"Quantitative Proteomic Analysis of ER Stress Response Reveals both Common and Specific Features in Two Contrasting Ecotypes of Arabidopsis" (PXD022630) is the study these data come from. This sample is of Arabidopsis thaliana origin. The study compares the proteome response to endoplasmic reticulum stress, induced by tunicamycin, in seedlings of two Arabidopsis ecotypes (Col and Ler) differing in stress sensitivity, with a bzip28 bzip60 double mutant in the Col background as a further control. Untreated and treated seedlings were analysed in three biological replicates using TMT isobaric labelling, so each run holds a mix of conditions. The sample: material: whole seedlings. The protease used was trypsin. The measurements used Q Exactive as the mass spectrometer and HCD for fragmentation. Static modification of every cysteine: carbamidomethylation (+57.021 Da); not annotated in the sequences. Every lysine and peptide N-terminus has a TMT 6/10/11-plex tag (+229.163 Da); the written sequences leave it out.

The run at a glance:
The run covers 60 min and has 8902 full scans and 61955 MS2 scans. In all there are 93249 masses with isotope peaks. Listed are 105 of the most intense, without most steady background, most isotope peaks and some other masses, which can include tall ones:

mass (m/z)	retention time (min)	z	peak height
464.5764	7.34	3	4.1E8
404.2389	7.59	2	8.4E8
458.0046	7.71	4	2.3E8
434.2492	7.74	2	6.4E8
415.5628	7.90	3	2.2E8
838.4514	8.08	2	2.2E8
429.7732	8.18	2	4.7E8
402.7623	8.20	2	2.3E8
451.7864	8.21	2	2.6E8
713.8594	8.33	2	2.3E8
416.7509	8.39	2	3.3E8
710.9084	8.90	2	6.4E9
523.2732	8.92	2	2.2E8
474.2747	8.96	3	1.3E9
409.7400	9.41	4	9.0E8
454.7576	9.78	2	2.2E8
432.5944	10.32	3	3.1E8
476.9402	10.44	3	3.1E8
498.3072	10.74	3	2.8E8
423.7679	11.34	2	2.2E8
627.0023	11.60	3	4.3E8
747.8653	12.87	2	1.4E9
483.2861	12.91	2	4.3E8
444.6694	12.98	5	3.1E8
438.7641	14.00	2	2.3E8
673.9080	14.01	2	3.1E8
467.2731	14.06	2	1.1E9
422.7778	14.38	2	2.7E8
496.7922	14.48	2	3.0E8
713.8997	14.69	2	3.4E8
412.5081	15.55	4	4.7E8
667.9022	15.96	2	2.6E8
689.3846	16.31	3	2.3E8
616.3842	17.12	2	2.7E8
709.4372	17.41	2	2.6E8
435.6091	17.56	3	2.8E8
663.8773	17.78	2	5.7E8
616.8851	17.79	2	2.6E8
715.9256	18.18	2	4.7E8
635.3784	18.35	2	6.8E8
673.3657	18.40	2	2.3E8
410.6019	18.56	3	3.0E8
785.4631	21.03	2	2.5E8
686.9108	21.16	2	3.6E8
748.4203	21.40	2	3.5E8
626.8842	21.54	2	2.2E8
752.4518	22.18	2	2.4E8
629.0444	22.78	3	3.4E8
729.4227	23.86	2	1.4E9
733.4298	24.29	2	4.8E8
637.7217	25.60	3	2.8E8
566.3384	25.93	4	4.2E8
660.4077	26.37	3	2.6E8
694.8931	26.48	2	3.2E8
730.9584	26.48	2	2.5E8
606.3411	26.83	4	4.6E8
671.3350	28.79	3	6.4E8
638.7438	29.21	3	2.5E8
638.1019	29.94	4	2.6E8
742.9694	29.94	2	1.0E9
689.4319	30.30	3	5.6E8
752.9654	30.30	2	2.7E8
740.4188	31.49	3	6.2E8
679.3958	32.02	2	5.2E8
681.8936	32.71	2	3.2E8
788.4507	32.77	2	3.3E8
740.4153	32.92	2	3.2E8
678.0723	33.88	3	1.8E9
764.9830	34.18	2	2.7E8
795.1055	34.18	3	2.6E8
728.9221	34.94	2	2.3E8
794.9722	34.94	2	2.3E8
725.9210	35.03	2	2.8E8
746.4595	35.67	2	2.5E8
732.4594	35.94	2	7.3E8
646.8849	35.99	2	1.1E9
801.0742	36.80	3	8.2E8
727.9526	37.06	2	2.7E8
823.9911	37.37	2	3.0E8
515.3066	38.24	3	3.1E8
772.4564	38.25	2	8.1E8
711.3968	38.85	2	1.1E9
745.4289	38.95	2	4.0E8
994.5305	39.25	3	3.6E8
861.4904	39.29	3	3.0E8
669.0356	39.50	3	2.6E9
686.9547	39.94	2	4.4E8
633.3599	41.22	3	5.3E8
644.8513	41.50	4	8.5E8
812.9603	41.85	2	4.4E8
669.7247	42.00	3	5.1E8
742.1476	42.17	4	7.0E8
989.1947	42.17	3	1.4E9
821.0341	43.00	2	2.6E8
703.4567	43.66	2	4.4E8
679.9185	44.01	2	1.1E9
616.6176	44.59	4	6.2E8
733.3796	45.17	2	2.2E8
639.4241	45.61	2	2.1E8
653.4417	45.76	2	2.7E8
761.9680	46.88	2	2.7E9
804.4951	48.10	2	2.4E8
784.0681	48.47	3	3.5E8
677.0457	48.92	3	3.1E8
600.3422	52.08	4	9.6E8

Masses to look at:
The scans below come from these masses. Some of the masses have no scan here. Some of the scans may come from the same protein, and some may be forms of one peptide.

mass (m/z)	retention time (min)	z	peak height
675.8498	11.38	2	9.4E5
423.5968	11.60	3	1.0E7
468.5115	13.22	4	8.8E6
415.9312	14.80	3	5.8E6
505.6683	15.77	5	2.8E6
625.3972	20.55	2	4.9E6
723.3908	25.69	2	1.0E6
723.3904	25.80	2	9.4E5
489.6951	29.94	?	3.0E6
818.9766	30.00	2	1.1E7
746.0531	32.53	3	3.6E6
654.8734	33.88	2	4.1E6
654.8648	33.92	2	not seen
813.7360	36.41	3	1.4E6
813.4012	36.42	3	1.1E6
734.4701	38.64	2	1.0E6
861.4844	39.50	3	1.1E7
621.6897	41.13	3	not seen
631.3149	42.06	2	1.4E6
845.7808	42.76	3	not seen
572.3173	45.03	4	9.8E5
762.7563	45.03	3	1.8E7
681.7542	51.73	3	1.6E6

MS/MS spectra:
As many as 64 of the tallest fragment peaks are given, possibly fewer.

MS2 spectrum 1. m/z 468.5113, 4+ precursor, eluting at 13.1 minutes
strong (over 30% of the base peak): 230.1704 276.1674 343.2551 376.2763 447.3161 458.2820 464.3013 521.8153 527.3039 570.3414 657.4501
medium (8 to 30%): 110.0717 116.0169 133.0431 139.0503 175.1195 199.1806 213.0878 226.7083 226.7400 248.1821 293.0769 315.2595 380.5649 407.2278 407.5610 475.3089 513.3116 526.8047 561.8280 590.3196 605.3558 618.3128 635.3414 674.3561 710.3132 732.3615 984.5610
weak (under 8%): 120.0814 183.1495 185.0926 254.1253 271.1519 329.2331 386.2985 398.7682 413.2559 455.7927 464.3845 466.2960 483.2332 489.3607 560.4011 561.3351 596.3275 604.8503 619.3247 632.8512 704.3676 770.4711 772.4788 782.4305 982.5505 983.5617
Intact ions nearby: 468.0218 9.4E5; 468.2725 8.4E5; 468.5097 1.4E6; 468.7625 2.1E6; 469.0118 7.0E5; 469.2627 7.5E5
Marked peaks: 376.2763 = y(1), 447.3161 = y(2), 560.4011 = y(3), 657.4501 = y(4), 329.2331 = y(4) 2+, 464.3013 = y(6) 2+, 521.8153 = y(7) 2+, 570.3414 = y(8) 2+, 380.5649 = y(8) 3+, 343.2551 = b(1), 458.2820 = b(2), 618.3128 = b(3), 732.3615 = b(4), 398.7682 = y(5)-NH3 2+, 455.7927 = y(6)-NH3 2+, 561.3351 = y(8)-H2O 2+, 561.8280 = y(8)-NH3 2+, 315.2595 = a(1), 590.3196 = a(3), 704.3676 = a(4), 185.0926 = internal-PD-CO, 213.0878 = internal-PD, 271.1519 = internal-NR, 483.2332 = internal-PDNR, 133.0431 = C(cam) immonium, 230.1704 = intact tag, 619.3247 = b(3) 13C
Best candidate: LDCNPDNRPLAK [0.90]
Source protein: Thioredoxin F1, chloroplastic (At3g02730, Q9XFH8)

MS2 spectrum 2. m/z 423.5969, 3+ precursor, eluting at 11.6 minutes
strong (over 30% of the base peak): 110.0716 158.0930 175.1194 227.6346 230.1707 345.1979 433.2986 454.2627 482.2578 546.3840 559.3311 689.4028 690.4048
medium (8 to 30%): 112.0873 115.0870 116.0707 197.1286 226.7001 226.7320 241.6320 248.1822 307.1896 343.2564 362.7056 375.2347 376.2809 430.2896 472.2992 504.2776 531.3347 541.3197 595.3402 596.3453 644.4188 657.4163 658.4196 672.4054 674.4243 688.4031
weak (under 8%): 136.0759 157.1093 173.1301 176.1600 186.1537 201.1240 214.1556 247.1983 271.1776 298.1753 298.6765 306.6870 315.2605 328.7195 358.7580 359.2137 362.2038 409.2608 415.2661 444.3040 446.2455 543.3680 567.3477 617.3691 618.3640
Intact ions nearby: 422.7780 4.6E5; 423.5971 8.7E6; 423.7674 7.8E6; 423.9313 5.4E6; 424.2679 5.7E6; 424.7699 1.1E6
Marked peaks: 376.2809 = y(1), 433.2986 = y(2), 546.3840 = y(3), 345.1979 = b(1), 482.2578 = b(2), 241.6320 = b(2) 2+, 595.3402 = b(3), 298.1753 = b(3) 2+, 362.2038 = b(4) 2+, 657.4163 = y(4)-NH3, 454.2627 = a(2), 567.3477 = a(3), 110.0716 = H immonium, 230.1707 = intact tag
Best candidate: DHLQLGK [0.90]
Source protein: Serine--tRNA ligase, chloroplastic/mitochondrial (OVA7, Q8RWT8)

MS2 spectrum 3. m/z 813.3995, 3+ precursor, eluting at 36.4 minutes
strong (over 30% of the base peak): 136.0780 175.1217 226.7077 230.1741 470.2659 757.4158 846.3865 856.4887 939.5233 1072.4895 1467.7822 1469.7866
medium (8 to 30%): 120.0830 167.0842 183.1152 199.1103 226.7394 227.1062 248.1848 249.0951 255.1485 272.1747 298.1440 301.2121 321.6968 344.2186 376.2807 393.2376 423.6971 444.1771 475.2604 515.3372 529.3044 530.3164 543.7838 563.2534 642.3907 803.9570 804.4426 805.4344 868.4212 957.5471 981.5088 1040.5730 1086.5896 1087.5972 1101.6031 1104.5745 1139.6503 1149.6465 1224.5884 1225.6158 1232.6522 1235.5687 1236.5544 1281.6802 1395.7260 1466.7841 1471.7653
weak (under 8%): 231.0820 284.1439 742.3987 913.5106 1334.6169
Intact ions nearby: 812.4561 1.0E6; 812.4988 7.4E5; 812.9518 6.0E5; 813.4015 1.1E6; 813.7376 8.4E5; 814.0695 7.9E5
Marked peaks: 175.1217 = y(1), 272.1747 = y(2), 563.2534 = y(4), 846.3865 = y(6), 423.6971 = y(6) 2+, 1072.4895 = y(8), 1235.5687 = y(9), 1334.6169 = y(10), 301.2121 = b(1), 529.3044 = b(3), 642.3907 = b(4), 757.4158 = b(5), 856.4887 = b(6), 957.5471 = b(7), 1104.5745 = b(8), 255.1485 = y(2)-NH3, 939.5233 = b(7)-H2O, 1040.5730 = b(8)-CH4SO, 1139.6503 = b(9)-CH4SO, 199.1103 = internal-PE-CO, 227.1062 = internal-PE, 231.0820 = internal-TM[+15.9949]-H2O, 249.0951 = internal-TM[+15.9949], 284.1439 = internal-PW, 444.1771 = internal-PWC, 136.0780 = Y immonium, 230.1741 = intact tag, 530.3164 = b(3) 13C, 1236.5544 = y(9) 13C
Best candidate: ANNLDVTM[+15.9949]VYPEPWCMPR [0.99]
Source protein: Monodehydroascorbate reductase 2 (MDAR2, Q93WJ8)

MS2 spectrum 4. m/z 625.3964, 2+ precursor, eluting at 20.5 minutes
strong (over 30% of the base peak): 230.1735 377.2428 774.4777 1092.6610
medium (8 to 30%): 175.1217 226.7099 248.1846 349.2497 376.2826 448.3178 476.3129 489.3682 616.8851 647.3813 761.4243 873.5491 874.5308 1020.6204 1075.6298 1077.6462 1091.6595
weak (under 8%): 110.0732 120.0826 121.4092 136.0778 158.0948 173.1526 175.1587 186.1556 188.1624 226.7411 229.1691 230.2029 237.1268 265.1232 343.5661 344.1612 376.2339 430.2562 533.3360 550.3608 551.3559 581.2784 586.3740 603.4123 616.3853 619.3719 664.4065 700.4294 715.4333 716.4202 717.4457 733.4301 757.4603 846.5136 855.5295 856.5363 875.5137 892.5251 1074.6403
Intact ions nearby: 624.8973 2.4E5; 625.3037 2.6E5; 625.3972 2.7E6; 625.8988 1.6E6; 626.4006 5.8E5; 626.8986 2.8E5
Marked peaks: 376.2826 = y(1), 489.3682 = y(2), 603.4123 = y(3), 774.4777 = y(5), 873.5491 = y(6), 377.2428 = b(1), 476.3129 = b(2), 533.3360 = b(3), 647.3813 = b(4), 761.4243 = b(5), 700.4294 = y(4)-NH3, 757.4603 = y(5)-NH3, 349.2497 = a(1), 448.3178 = a(2), 733.4301 = a(5), 616.3853 = precursor-H2O 2+, 616.8851 = precursor-NH3 2+, 120.0826 = F immonium, 230.1735 = intact tag
Best candidate: FVGNNLK [0.99]
Source protein: 60S ribosome subunit biogenesis protein NIP7 homolog (AXX17_At4g18460, A0A178UZN8)

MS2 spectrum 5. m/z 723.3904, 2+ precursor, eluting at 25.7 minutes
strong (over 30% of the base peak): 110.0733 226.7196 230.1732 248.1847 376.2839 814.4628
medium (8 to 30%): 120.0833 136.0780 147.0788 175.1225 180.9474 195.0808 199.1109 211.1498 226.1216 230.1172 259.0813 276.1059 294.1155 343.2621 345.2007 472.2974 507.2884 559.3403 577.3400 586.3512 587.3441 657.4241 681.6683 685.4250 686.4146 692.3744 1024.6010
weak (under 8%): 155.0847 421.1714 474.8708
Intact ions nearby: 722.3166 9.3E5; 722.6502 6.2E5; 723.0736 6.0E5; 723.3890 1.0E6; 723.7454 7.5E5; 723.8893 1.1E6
Marked peaks: 147.0788 = y(1), 294.1155 = y(2), 343.2621 = b(1), 472.2974 = b(2), 586.3512 = b(3), 685.4250 = b(4), 814.4628 = b(5), 1024.6010 = b(7), 230.1172 = y(2)-CH4SO, 276.1059 = y(2)-H2O, 657.4241 = a(4), 230.1732 = intact tag
Best candidate: LENVEPLQM[+15.9949]Q [0.99]
Source protein: Pre-mRNA-splicing factor SPF27 homolog (MOS4, Q949S9)

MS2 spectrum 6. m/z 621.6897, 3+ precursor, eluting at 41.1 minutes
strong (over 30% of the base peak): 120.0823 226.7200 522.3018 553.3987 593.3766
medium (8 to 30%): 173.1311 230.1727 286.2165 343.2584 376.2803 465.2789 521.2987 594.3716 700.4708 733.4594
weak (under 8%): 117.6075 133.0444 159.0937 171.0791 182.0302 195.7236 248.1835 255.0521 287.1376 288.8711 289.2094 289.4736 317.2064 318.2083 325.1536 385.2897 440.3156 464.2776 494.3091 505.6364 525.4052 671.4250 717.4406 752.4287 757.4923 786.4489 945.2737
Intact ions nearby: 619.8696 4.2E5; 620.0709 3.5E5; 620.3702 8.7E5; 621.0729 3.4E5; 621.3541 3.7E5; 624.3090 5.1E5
Marked peaks: nothing assigned
Best candidate: no reliable match

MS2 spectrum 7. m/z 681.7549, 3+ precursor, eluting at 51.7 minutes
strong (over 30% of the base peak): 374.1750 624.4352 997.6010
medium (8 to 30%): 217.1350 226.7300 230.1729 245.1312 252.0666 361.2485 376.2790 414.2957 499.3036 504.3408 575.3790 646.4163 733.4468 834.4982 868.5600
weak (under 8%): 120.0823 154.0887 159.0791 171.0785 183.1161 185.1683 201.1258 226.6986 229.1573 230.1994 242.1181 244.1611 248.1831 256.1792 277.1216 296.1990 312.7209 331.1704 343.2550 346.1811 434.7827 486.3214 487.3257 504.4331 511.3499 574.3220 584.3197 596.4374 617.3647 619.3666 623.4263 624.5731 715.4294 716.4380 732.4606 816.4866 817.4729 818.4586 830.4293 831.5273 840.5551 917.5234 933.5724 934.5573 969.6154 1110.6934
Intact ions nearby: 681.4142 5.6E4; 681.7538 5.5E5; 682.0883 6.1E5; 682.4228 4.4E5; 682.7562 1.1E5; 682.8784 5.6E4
Marked peaks: 376.2790 = y(1), 504.3408 = y(2), 575.3790 = y(3), 646.4163 = y(4), 733.4468 = y(5), 834.4982 = y(6), 933.5724 = y(7), 343.2550 = b(1), 414.2957 = b(2), 511.3499 = b(3), 624.4352 = b(4), 868.5600 = b(6), 997.6010 = b(7), 1110.6934 = b(8), 244.1611 = y(2)-NH3 2+, 816.4866 = y(6)-H2O, 817.4729 = y(6)-NH3, 596.4374 = a(4), 840.5551 = a(6), 969.6154 = a(7), 159.0791 = internal-SA, 183.1161 = internal-VT-H2O, 201.1258 = internal-VT, 217.1350 = internal-PF-CO, 245.1312 = internal-PF, 277.1216 = internal-FE, 331.1704 = internal-TSAA, 374.1750 = internal-PFE, 584.3197 = internal-PLPFE, 120.0823 = F immonium, 230.1729 = intact tag
Best candidate: LAPLPFELVTSAAQK [0.99]
Source protein: Coiled-coil domain-containing protein SCD2 (SCD2, Q8RWD5)

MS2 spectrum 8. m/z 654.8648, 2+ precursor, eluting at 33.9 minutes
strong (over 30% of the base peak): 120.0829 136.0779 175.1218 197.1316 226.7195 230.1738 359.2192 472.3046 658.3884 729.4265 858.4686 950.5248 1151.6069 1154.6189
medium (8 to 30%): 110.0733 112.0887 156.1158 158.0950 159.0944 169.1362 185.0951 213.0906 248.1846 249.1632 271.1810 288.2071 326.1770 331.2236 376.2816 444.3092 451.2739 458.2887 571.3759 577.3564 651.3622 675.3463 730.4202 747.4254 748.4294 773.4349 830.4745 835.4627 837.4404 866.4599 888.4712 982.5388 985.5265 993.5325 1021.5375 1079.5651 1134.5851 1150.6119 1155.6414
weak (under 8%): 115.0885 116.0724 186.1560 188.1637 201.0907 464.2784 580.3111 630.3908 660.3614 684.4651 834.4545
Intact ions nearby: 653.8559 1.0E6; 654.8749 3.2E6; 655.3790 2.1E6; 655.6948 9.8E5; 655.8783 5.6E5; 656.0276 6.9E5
Marked peaks: 175.1218 = y(1), 288.2071 = y(2), 451.2739 = y(3), 651.3622 = y(5), 837.4404 = y(6), 950.5248 = y(7), 359.2192 = b(1), 472.3046 = b(2), 658.3884 = b(3), 729.4265 = b(4), 858.4686 = b(5), 1021.5375 = b(6), 158.0950 = y(1)-NH3, 271.1810 = y(2)-NH3, 331.2236 = a(1), 444.3092 = a(2), 630.3908 = a(3), 830.4745 = a(5), 993.5325 = a(6), 201.0907 = internal-AE, 112.0887 = R-NH3 immonium, 136.0779 = Y immonium, 159.0944 = W immonium, 230.1738 = intact tag, 730.4202 = b(4) 13C
Best candidate: EIWAEYLR [0.99]
Source protein: Delta(14)-sterol reductase (FK, Q9LDR4)

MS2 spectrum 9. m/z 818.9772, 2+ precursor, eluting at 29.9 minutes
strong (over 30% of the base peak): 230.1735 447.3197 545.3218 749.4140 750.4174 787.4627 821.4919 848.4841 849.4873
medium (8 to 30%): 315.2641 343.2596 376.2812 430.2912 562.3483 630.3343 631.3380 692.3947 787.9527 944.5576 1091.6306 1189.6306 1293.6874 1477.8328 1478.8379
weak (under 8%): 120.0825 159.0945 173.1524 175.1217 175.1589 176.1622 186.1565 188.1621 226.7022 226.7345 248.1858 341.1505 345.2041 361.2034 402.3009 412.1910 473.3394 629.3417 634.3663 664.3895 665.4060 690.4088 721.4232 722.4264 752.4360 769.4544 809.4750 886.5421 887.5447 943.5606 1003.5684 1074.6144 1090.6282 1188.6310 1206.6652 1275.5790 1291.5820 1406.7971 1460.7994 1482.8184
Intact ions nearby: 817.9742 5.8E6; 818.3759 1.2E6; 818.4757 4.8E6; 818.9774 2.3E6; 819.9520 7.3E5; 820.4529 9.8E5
Marked peaks: 376.2812 = y(1), 447.3197 = y(2), 562.3483 = y(3), 690.4088 = y(5), 787.4627 = y(6), 943.5606 = y(8), 1090.6282 = y(9), 343.2596 = b(1), 430.2912 = b(2), 545.3218 = b(3), 692.3947 = b(4), 749.4140 = b(5), 848.4841 = b(6), 1188.6310 = b(10), 769.4544 = y(6)-H2O, 315.2641 = a(1), 402.3009 = a(2), 664.3895 = a(4), 721.4232 = a(5), 341.1505 = internal-PGAD, 412.1910 = internal-PGADA, 120.0825 = F immonium, 230.1735 = intact tag, 722.4264 = a(5) 13C, 750.4174 = b(5) 13C, 849.4873 = b(6) 13C, 944.5576 = y(8) 13C, 1091.6306 = y(9) 13C, 1189.6306 = b(10) 13C
Best candidate: LSDFGVPGADAK via the M+2 peak [0.99]
Source protein: Monodehydroascorbate reductase 2 (MDAR2, Q93WJ8)

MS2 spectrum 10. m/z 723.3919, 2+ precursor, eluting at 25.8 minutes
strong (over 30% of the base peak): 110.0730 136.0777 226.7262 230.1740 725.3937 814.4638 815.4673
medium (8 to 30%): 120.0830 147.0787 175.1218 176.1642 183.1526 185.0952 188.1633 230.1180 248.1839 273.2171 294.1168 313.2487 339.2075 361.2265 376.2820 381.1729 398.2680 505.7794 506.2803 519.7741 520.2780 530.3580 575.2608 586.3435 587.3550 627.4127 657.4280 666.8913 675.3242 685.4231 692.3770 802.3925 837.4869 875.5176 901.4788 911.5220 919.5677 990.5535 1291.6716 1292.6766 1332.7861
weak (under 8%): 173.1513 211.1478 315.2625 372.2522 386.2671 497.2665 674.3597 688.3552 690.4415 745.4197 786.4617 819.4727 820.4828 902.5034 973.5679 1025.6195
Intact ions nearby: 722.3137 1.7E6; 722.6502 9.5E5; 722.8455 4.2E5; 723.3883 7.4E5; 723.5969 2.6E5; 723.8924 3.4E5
The same precursor as scan 5 and at about the same time. Shared peaks include that scan's b(3), b(4), b(5), y(1) and y(2).
Marked peaks: 147.0787 = y(1), 294.1168 = y(2), 586.3435 = b(3), 685.4231 = b(4), 814.4638 = b(5), 911.5220 = b(6), 230.1180 = y(2)-CH4SO, 315.2625 = a(1), 657.4280 = a(4), 786.4617 = a(5), 230.1740 = intact tag, 587.3550 = b(3) 13C, 815.4673 = b(5) 13C
Best candidate: LENVEPLQM[+15.9949]Q [0.90]
Source protein: Pre-mRNA-splicing factor SPF27 homolog (MOS4, Q949S9)

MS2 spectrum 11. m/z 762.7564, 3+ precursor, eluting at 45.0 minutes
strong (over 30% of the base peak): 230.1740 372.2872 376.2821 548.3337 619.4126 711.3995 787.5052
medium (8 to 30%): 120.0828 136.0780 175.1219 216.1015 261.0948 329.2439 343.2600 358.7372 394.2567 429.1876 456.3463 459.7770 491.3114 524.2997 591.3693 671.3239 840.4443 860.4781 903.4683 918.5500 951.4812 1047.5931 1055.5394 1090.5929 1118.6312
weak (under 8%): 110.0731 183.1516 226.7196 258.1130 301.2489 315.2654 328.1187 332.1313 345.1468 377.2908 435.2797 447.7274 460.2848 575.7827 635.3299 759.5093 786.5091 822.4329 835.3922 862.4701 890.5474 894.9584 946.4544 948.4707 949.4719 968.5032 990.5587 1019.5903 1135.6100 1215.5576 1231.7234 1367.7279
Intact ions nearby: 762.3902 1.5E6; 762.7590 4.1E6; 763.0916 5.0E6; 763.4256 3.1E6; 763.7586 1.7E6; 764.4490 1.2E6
Marked peaks: 376.2821 = y(1), 491.3114 = y(2), 548.3337 = y(3), 711.3995 = y(4), 840.4443 = y(5), 968.5032 = y(6), 1055.5394 = y(7), 343.2600 = b(1), 456.3463 = b(2), 619.4126 = b(3), 787.5052 = b(5), 918.5500 = b(6), 1047.5931 = b(7), 1118.6312 = b(8), 1231.7234 = b(9), 822.4329 = y(5)-H2O, 951.4812 = y(6)-NH3, 315.2654 = a(1), 759.5093 = a(5), 890.5474 = a(6), 1019.5903 = a(7), 216.1015 = internal-SQ, 258.1130 = internal-QE, 261.0948 = internal-ME, 332.1313 = internal-AME, 345.1468 = internal-SQE, 429.1876 = internal-PAME, 136.0780 = Y immonium, 230.1740 = intact tag, 377.2908 = y(1) 13C
Best candidate: LIYPAMEALSQEYGDK [0.99]
Source protein: Thioredoxin X, chloroplastic (ATHX, Q8LD49)

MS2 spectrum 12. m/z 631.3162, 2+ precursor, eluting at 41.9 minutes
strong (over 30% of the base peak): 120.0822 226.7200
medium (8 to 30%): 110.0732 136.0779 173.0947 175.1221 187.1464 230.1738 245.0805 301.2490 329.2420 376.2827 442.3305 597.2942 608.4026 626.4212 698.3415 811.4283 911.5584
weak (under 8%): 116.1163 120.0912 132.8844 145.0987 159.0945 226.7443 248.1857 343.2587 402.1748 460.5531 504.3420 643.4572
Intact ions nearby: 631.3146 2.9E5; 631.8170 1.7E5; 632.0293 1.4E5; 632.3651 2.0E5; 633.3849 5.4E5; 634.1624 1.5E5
Marked peaks: nothing assigned
Best candidate: unidentified

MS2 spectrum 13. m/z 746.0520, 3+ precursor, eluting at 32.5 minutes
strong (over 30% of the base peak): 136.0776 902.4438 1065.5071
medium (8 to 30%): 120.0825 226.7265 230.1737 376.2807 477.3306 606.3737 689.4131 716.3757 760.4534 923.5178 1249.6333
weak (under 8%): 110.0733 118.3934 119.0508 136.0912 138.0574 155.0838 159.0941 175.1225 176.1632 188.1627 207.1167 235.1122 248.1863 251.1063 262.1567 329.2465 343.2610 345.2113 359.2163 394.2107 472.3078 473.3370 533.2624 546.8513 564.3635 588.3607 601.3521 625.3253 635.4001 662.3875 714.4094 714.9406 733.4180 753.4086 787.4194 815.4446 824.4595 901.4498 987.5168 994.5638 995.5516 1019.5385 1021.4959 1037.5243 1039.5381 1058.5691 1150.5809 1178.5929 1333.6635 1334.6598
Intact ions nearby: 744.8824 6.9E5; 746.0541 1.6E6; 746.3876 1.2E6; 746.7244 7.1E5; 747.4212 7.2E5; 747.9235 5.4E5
Marked peaks: 376.2807 = y(1), 477.3306 = y(2), 606.3737 = y(3), 753.4086 = y(4), 824.4595 = y(5), 987.5168 = y(6), 1058.5691 = y(7), 359.2163 = b(1), 472.3078 = b(2), 601.3521 = b(3), 716.3757 = b(4), 787.4194 = b(5), 902.4438 = b(6), 1065.5071 = b(7), 1178.5929 = b(8), 1249.6333 = b(9), 588.3607 = y(3)-H2O, 689.4131 = y(4)-CH4SO, 760.4534 = y(5)-CH4SO, 923.5178 = y(6)-CH4SO, 994.5638 = y(7)-CH4SO, 1037.5243 = a(7), 207.1167 = internal-AY-CO, 235.1122 = internal-AY, 136.0776 = Y immonium, 230.1737 = intact tag, 995.5516 = y(7)-CH4SO 13C
Best candidate: ELEDADYLAYAM[+15.9949]ETK [0.99]
Source protein: Monodehydroascorbate reductase 2 (MDAR2, Q93WJ8)

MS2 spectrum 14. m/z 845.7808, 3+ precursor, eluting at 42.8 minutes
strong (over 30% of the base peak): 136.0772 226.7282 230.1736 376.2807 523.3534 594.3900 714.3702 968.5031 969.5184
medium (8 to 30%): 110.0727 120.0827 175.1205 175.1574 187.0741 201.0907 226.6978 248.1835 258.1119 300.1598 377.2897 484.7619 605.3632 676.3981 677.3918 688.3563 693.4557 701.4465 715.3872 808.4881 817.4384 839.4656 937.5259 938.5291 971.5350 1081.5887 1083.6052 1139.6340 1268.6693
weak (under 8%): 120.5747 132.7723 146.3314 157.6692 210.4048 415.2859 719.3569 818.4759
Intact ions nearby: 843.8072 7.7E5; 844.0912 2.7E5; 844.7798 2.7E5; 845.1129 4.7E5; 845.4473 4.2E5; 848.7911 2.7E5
Marked peaks: 376.2807 = y(1), 523.3534 = y(2), 594.3900 = y(3), 693.4557 = y(4), 808.4881 = y(5), 937.5259 = y(6), 605.3632 = b(3), 676.3981 = b(4), 839.4656 = b(5), 968.5031 = b(6), 1081.5887 = b(7), 187.0741 = internal-DA, 201.0907 = internal-EA, 258.1119 = internal-EQ, 300.1598 = internal-IDA, 120.0827 = F immonium, 136.0772 = Y immonium, 230.1736 = intact tag, 377.2897 = y(1) 13C, 677.3918 = b(4) 13C, 938.5291 = y(6) 13C, 969.5184 = b(6) 13C
Best candidate: FIDAYELGEAEQEDVAFK via the M+3 peak [0.85] / FIDAYELGEAEQ[+0.9840]EDVAFK via the M+2 peak [0.15]
Source protein: Coiled-coil domain-containing protein SCD2 (SCD2, Q8RWD5)

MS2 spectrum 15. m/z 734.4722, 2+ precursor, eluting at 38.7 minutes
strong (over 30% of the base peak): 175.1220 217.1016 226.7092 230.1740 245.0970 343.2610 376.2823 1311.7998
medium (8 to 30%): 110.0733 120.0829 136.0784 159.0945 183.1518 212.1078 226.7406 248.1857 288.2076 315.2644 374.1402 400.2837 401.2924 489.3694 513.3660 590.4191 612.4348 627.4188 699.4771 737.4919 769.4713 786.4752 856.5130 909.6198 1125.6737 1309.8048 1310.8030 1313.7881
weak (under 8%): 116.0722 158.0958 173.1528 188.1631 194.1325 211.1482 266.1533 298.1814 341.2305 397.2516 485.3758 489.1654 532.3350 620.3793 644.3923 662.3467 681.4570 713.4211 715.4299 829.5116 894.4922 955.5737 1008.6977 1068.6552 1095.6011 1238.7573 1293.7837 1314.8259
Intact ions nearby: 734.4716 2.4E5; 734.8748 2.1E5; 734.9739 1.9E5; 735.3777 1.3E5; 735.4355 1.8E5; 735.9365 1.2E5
Marked peaks: 175.1220 = y(1), 769.4713 = y(7), 856.5130 = y(8), 955.5737 = y(9), 1068.6552 = y(10), 1125.6737 = y(11), 343.2610 = b(1), 400.2837 = b(2), 513.3660 = b(3), 612.4348 = b(4), 699.4771 = b(5), 909.6198 = b(7), 1008.6977 = b(8), 1293.7837 = b(11), 158.0958 = y(1)-NH3, 681.4570 = b(5)-H2O, 315.2644 = a(1), 485.3758 = a(3), 298.1814 = internal-SPL, 397.2516 = internal-IVSP, 230.1740 = intact tag
Best candidate: LGIVSPLVVADR [0.99]
Source protein: Delta(14)-sterol reductase (FK, Q9LDR4)

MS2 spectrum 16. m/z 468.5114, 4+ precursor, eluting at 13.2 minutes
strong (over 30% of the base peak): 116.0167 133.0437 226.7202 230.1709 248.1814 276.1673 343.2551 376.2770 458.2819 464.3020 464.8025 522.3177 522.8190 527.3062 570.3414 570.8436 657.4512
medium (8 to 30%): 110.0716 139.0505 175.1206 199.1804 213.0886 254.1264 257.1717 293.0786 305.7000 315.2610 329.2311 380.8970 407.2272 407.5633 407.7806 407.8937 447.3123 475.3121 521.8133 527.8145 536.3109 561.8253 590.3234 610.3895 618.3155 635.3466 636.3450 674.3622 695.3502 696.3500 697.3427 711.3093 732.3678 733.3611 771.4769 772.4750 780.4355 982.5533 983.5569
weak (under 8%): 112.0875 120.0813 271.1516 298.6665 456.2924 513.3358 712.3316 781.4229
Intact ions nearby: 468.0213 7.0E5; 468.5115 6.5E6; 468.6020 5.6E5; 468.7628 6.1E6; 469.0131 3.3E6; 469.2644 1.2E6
The same precursor as scan 1 and at about the same time. Shared peaks include scan 1's b(3), y(1), y(2), y(4), y(4) 2+, y(6) 2+, y(7) 2+ and y(8) 2+.
Marked peaks: 376.2770 = y(1), 447.3123 = y(2), 657.4512 = y(4), 329.2311 = y(4) 2+, 464.3020 = y(6) 2+, 521.8133 = y(7) 2+, 570.3414 = y(8) 2+, 343.2551 = b(1), 458.2819 = b(2), 618.3155 = b(3), 561.8253 = y(8)-NH3 2+, 315.2610 = a(1), 590.3234 = a(3), 112.0875 = R-NH3 immonium, 133.0437 = C(cam) immonium, 230.1709 = intact tag
Best candidate: LDCNPDNRPLAK [0.90]
Source protein: Thioredoxin F1, chloroplastic (At3g02730, Q9XFH8)

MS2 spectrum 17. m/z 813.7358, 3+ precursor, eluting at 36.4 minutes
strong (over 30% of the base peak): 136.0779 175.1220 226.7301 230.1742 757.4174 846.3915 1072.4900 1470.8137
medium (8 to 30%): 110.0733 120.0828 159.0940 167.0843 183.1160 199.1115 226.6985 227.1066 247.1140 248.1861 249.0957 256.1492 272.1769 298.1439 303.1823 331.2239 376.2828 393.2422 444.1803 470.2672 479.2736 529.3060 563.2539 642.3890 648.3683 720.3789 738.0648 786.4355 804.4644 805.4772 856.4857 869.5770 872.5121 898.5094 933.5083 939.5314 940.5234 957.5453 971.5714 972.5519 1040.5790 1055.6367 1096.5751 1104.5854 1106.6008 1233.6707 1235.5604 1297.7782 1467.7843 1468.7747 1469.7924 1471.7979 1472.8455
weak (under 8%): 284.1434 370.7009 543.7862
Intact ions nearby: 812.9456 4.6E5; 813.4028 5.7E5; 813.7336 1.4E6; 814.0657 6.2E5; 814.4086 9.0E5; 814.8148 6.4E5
Marked peaks: 175.1220 = y(1), 272.1769 = y(2), 563.2539 = y(4), 846.3915 = y(6), 1072.4900 = y(8), 1235.5604 = y(9), 529.3060 = b(3), 642.3890 = b(4), 757.4174 = b(5), 856.4857 = b(6), 957.5453 = b(7), 1104.5854 = b(8), 939.5314 = b(7)-H2O, 940.5234 = b(7)-NH3, 1040.5790 = b(8)-CH4SO, 199.1115 = internal-PE-CO, 227.1066 = internal-PE, 247.1140 = internal-M[+15.9949]V, 249.0957 = internal-TM[+15.9949], 256.1492 = internal-PW-CO, 284.1434 = internal-PW, 444.1803 = internal-PWC, 136.0779 = Y immonium, 159.0940 = W immonium, 230.1742 = intact tag
Best candidate: ANNLDVTM[+15.9949]VYPEPWCMPR via the M+1 peak [0.99]
Source protein: Monodehydroascorbate reductase 2 (MDAR2, Q93WJ8)

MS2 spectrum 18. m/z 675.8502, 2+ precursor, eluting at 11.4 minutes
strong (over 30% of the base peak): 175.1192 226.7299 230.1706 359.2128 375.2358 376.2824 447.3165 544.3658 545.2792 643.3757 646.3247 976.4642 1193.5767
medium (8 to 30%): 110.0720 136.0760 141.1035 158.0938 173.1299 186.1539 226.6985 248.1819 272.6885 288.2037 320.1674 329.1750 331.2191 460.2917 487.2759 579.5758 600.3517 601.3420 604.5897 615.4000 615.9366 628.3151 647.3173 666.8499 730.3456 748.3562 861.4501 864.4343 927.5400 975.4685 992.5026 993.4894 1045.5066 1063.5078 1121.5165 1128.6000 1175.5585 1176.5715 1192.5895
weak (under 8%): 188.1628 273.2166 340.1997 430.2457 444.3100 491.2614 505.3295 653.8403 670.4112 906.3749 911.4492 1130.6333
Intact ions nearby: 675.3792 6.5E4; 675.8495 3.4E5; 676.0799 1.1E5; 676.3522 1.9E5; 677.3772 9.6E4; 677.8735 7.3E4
Marked peaks: 175.1192 = y(1), 288.2037 = y(2), 375.2358 = y(3), 864.4343 = y(7), 992.5026 = y(8), 359.2128 = b(1), 487.2759 = b(2), 647.3173 = b(3), 748.3562 = b(4), 861.4501 = b(5), 976.4642 = b(6), 1063.5078 = b(7), 1176.5715 = b(8), 158.0938 = y(1)-NH3, 975.4685 = y(8)-NH3, 730.3456 = b(4)-H2O, 1045.5066 = b(7)-H2O, 331.2191 = a(1), 666.8499 = precursor-H2O 2+, 230.1706 = intact tag, 993.4894 = y(8) 13C
Best candidate: EQCTLDSIR [0.90]
Source protein: Formiminotransferase cyclodeaminase-like protein (FTCD-L, Q9SKT4)

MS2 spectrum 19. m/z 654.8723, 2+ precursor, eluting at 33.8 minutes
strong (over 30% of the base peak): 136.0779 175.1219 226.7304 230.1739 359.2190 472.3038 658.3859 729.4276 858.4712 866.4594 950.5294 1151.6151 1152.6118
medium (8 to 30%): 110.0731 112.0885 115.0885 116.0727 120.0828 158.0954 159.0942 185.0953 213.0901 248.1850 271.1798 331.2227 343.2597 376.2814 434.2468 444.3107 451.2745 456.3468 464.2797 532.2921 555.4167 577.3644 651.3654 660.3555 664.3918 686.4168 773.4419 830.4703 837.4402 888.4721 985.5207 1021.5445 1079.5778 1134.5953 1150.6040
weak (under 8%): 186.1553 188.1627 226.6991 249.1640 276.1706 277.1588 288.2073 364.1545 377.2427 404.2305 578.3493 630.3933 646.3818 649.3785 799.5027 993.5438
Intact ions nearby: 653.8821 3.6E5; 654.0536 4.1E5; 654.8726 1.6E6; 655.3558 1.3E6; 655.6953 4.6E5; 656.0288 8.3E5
Same precursor as scan 8 and at about the same time. Recurring here: that scan's b(5), b(6), y(1), y(2), y(3), y(5), y(6) and y(7).
Marked peaks: 175.1219 = y(1), 288.2073 = y(2), 451.2745 = y(3), 651.3654 = y(5), 837.4402 = y(6), 950.5294 = y(7), 359.2190 = b(1), 472.3038 = b(2), 658.3859 = b(3), 729.4276 = b(4), 858.4712 = b(5), 1021.5445 = b(6), 158.0954 = y(1)-NH3, 271.1798 = y(2)-NH3, 434.2468 = y(3)-NH3, 331.2227 = a(1), 444.3107 = a(2), 630.3933 = a(3), 830.4703 = a(5), 993.5438 = a(6), 249.1640 = internal-YL-CO, 277.1588 = internal-YL, 364.1545 = internal-AEY, 112.0885 = R-NH3 immonium, 136.0779 = Y immonium, 159.0942 = W immonium, 230.1739 = intact tag
Best candidate: EIWAEYLR [0.99]
Source protein: Delta(14)-sterol reductase (FK, Q9LDR4)

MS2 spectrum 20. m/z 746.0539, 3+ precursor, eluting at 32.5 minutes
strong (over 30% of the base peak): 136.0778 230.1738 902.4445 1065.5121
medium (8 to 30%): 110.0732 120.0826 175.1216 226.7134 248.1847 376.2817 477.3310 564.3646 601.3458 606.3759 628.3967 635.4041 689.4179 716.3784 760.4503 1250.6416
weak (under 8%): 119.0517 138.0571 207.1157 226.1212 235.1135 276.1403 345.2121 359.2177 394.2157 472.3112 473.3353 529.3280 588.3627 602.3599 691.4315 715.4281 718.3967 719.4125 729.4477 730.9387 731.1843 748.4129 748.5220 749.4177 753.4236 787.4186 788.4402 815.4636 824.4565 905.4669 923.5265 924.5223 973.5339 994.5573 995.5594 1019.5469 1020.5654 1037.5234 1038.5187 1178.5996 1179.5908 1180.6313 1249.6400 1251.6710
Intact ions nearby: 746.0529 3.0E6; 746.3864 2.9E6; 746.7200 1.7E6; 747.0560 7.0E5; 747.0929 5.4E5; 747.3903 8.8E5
Same precursor as scan 13 and at about the same time. Recurring here: scan 13's b(7), b(8), b(9), y(1), y(2), y(3), y(4) and y(5).
Marked peaks: 376.2817 = y(1), 477.3310 = y(2), 606.3759 = y(3), 753.4236 = y(4), 824.4565 = y(5), 359.2177 = b(1), 472.3112 = b(2), 601.3458 = b(3), 716.3784 = b(4), 787.4186 = b(5), 902.4445 = b(6), 1065.5121 = b(7), 1178.5996 = b(8), 1249.6400 = b(9), 588.3627 = y(3)-H2O, 689.4179 = y(4)-CH4SO, 760.4503 = y(5)-CH4SO, 923.5265 = y(6)-CH4SO, 994.5573 = y(7)-CH4SO, 1037.5234 = a(7), 207.1157 = internal-AY-CO, 235.1135 = internal-AY, 136.0778 = Y immonium, 230.1738 = intact tag, 924.5223 = y(6)-CH4SO 13C, 995.5594 = y(7)-CH4SO 13C, 1038.5187 = a(7) 13C, 1179.5908 = b(8) 13C, 1250.6416 = b(9) 13C
Best candidate: ELEDADYLAYAM[+15.9949]ETK [0.99]
Source protein: Monodehydroascorbate reductase 2 (MDAR2, Q93WJ8)

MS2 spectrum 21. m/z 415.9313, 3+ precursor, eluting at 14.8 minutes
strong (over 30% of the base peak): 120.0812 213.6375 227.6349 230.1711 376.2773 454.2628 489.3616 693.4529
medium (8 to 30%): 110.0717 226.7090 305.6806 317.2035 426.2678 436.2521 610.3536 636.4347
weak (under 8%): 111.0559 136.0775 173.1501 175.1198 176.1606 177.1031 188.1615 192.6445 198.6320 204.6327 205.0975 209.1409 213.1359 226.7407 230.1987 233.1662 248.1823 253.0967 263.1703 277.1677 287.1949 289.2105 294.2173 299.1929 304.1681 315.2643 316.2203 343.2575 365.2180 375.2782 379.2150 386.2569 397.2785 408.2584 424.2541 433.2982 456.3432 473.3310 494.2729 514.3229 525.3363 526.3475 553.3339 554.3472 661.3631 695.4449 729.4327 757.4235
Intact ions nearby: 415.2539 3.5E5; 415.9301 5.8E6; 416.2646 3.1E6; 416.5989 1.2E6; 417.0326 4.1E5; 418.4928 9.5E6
Marked peaks: 376.2773 = y(1), 489.3616 = y(2), 636.4347 = y(3), 693.4529 = y(4), 317.2035 = b(1), 454.2628 = b(2), 227.6349 = b(2) 2+, 553.3339 = b(3), 277.1677 = b(3) 2+, 610.3536 = b(4), 305.6806 = b(4) 2+, 757.4235 = b(5), 379.2150 = b(5) 2+, 436.2521 = b(2)-H2O, 289.2105 = a(1), 426.2678 = a(2), 525.3363 = a(3), 729.4327 = a(5), 177.1031 = internal-GF-CO, 205.0975 = internal-GF, 304.1681 = internal-VGF, 110.0717 = H immonium, 120.0812 = F immonium, 230.1711 = intact tag, 526.3475 = a(3) 13C
Best candidate: SHVGFLK [0.99]
Source protein: Uncharacterized protein At3g21300 (At3g21300, Q8RXV6)

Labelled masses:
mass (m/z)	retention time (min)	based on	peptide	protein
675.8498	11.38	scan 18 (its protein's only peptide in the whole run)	EQCTLDSIR	FTCD-L (rests on one peptide)
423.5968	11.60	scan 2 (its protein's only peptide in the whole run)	DHLQLGK	OVA7 (rests on one peptide)
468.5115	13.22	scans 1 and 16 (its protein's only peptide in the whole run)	LDCNPDNRPLAK	At3g02730 (rests on one peptide)
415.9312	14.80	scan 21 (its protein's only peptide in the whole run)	SHVGFLK	Uncharacterized protein At3g21300 (Q8RXV6) (rests on one peptide)
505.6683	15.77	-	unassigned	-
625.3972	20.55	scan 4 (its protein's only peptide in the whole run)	FVGNNLK	60S ribosome subunit biogenesis protein NIP7 homolog (A0A178UZN8) (rests on one peptide)
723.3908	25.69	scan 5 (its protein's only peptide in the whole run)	LENVEPLQM[+15.9949]Q	MOS4 (rests on one peptide)
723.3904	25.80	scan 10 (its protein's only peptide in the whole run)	LENVEPLQM[+15.9949]Q	MOS4 (rests on one peptide)
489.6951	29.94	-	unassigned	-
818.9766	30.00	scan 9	LSDFGVPGADAK via the M+2 peak	MDAR2
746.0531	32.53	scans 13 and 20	ELEDADYLAYAM[+15.9949]ETK	MDAR2
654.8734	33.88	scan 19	EIWAEYLR	FK
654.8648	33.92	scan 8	EIWAEYLR	FK
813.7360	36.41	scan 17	ANNLDVTM[+15.9949]VYPEPWCMPR via the M+1 peak	MDAR2
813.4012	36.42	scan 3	ANNLDVTM[+15.9949]VYPEPWCMPR	MDAR2
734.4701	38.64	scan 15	LGIVSPLVVADR	FK
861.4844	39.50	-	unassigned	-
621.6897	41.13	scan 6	unassigned	-
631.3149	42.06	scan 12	unassigned	-
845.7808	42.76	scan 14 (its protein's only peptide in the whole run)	FIDAYELGEAEQEDVAFK via the M+3 peak	SCD2 (rests on one peptide)
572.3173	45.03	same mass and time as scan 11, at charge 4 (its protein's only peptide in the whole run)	LIYPAMEALSQEYGDK	ATHX (rests on one peptide)
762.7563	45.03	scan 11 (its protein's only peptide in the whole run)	LIYPAMEALSQEYGDK	ATHX (rests on one peptide)
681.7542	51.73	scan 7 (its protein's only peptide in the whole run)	LAPLPFELVTSAAQK	SCD2 (rests on one peptide)

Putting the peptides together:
- Scans 3, 9, 13, 17 and 20: 3 peptides of Monodehydroascorbate reductase 2 (MDAR2, Q93WJ8). These scans cover residues 130-141, 148-162 and 185-202 of its 435 residues.
- Scans 7 and 14: 2 peptides of Coiled-coil domain-containing protein SCD2 (SCD2, Q8RWD5). These scans cover residues 380-394 and 473-490 of its 577 residues.
- Scans 8, 15 and 19: 2 peptides of Delta(14)-sterol reductase (FK, Q9LDR4). These scans cover residues 73-84 and 351-358 of its 369 residues.